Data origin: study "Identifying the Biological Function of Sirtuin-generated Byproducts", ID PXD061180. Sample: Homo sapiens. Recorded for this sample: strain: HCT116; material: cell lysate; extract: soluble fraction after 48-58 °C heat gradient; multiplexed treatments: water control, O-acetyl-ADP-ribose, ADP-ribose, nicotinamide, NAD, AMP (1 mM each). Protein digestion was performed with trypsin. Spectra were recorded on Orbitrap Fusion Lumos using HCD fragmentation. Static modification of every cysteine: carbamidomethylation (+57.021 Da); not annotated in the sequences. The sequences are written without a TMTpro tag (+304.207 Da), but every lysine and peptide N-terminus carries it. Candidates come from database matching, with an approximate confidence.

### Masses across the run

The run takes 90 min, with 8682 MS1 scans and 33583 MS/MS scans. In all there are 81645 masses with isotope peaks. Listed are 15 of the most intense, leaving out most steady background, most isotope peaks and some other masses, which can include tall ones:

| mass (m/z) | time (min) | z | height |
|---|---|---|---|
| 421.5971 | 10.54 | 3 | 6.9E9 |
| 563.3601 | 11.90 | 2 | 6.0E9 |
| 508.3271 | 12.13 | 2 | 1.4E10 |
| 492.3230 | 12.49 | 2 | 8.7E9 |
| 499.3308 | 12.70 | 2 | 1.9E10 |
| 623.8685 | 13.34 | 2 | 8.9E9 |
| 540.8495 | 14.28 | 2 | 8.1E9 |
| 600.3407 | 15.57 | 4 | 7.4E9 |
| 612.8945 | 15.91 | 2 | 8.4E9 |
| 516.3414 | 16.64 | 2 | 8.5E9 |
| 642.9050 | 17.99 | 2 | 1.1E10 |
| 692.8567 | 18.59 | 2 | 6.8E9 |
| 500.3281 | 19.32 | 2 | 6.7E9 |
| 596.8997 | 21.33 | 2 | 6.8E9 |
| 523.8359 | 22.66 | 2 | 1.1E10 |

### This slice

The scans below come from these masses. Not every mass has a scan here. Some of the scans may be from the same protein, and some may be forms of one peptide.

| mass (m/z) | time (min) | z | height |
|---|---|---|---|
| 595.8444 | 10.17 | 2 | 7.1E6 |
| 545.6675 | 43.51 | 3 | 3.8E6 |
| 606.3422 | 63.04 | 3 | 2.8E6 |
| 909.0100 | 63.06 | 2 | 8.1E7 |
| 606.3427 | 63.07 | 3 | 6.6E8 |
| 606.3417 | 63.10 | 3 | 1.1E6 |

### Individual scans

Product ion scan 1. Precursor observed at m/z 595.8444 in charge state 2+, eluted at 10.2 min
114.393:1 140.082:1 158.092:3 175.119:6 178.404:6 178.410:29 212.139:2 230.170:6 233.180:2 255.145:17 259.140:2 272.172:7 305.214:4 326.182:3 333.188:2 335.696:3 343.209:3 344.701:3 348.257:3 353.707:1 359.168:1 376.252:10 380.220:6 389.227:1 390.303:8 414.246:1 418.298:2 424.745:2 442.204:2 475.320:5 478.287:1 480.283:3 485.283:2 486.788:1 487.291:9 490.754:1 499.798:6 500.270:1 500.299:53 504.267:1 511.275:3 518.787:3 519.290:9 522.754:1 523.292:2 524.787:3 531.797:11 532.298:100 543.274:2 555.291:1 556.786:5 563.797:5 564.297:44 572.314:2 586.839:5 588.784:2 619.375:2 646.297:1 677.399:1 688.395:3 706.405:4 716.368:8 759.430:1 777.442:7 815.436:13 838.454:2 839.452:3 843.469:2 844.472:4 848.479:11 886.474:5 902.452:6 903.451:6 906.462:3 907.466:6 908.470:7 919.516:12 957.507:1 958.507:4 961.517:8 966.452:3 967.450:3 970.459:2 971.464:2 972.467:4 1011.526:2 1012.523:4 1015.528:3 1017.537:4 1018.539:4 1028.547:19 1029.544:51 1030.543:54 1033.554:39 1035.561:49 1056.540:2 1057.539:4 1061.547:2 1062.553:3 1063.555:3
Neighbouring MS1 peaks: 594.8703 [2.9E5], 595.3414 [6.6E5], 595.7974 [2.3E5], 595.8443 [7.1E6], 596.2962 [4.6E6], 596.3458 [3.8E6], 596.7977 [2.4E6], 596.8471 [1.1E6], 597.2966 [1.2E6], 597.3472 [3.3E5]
Leading candidate: AVGSSAAAPR (confidence 0.99)
Peak labels: y1-NH3 = 158.092, y1 = 175.119, y2-NH3 = 255.145, y2 = 272.172, intact tag = 305.214, y3-NH3 = 326.182, y3 = 343.209, a1 = 348.257, b1 = 376.252, y4 = 414.246, b2 = 475.320, y5 = 485.283, y6-NH3 = 555.291, y6 = 572.314, p-H2O++ = 586.839, b4 = 619.375, b5-H2O = 688.395, b5 = 706.405, y8 = 716.368, b6-H2O = 759.430, b6 = 777.442, y9 = 815.436, b7 = 848.479, b8 = 919.516

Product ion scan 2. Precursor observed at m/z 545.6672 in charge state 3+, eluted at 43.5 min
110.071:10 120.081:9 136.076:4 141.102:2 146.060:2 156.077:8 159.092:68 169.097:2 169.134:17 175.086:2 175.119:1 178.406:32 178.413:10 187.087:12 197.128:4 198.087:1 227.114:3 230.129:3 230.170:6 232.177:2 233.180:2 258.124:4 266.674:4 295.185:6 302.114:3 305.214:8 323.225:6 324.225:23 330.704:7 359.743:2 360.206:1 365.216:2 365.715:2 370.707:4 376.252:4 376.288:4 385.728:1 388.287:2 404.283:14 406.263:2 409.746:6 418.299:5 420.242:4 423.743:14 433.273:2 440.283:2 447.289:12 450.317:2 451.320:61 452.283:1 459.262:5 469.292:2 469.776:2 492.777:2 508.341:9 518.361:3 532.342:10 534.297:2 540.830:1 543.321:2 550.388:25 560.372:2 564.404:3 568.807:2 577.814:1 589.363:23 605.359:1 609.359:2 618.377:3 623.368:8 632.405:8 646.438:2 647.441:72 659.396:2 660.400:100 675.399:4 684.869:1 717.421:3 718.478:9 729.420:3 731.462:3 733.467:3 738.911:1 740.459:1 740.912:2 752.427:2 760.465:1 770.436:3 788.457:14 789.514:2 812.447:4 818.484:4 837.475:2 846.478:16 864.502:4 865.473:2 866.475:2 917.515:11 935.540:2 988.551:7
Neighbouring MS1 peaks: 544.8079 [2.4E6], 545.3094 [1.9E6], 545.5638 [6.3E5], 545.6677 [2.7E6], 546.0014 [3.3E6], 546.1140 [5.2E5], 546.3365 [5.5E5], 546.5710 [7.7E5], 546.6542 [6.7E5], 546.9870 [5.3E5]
Leading candidate: VQGAWAAPVK (confidence 0.99)
Peak labels: int AP-CO = 141.102, imm. W = 159.092, int AP = 169.097, int PV-CO = 169.134, int PV = 197.128, int AW-CO = 230.129, int AW = 258.124, intact tag = 305.214, y3++ = 324.225, y4++ = 359.743, a1 = 376.288, b1 = 404.283, y1 = 451.320, b2 = 532.342, y2 = 550.388, b3 = 589.363, a4 = 632.405, y3 = 647.441, b4 = 660.400, y4 = 718.478, y5 = 789.514, a5 = 818.484, b5 = 846.478, b6 = 917.515, b7 = 988.551

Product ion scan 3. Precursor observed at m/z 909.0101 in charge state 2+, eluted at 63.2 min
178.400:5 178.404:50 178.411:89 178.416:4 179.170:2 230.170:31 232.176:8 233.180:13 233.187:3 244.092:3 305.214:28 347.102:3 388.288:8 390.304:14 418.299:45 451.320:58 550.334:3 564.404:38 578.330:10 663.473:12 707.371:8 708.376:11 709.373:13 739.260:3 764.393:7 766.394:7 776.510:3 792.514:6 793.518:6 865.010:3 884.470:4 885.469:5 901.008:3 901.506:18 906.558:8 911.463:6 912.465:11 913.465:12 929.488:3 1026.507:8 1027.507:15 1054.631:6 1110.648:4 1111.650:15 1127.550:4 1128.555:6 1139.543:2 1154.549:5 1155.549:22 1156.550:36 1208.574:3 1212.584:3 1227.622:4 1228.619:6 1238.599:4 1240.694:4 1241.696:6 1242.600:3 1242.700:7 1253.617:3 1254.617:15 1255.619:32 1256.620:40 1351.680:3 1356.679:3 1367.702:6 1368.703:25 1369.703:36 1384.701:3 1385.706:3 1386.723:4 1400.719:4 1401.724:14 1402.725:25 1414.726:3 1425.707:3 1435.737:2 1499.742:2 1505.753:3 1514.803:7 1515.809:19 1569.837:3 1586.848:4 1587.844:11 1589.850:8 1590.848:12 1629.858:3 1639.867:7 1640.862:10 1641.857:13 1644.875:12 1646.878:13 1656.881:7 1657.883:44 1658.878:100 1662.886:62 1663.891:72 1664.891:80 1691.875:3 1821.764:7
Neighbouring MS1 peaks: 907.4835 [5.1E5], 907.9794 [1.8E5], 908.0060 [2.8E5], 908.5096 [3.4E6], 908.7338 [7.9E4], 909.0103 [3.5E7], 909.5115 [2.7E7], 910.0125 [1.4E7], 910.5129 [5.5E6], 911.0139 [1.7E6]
Leading candidate: LCEGFNEVLK (confidence 0.99)
Peak labels: intact tag = 305.214, a1 = 390.304, b1 = 418.299, y1 = 451.320, a2 = 550.334, y2 = 564.404, b2 = 578.330, y3 = 663.473, b3 = 707.371, b4 = 764.393, y4 = 792.514, y4 isotope = 793.518, y5 = 906.558, b5 = 911.463, y7 = 1110.648, b7 = 1154.549, b8 = 1253.617

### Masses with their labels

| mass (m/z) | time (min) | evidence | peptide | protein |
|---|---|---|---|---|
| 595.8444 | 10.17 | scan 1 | AVGSSAAAPR | CHCHD2 (or a close relative) |
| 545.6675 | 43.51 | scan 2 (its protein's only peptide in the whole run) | VQGAWAAPVK | ALKBH3 (rests on one peptide) |
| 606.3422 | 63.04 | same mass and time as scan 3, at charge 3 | LCEGFNEVLK | CHCHD2 |
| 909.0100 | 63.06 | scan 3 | LCEGFNEVLK | CHCHD2 |
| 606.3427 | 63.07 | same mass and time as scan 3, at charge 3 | LCEGFNEVLK | CHCHD2 |
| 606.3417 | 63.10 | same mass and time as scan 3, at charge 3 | LCEGFNEVLK | CHCHD2 |

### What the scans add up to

- Scans 1 and 3: 2 peptides of Coiled-coil-helix-coiled-coil-helix domain-containing protein 2 (CHCHD2, Q9Y6H1). These scans cover residues 42-51 and 133-142 of its 151 residues. 1 of the peptides could also come from a close relative.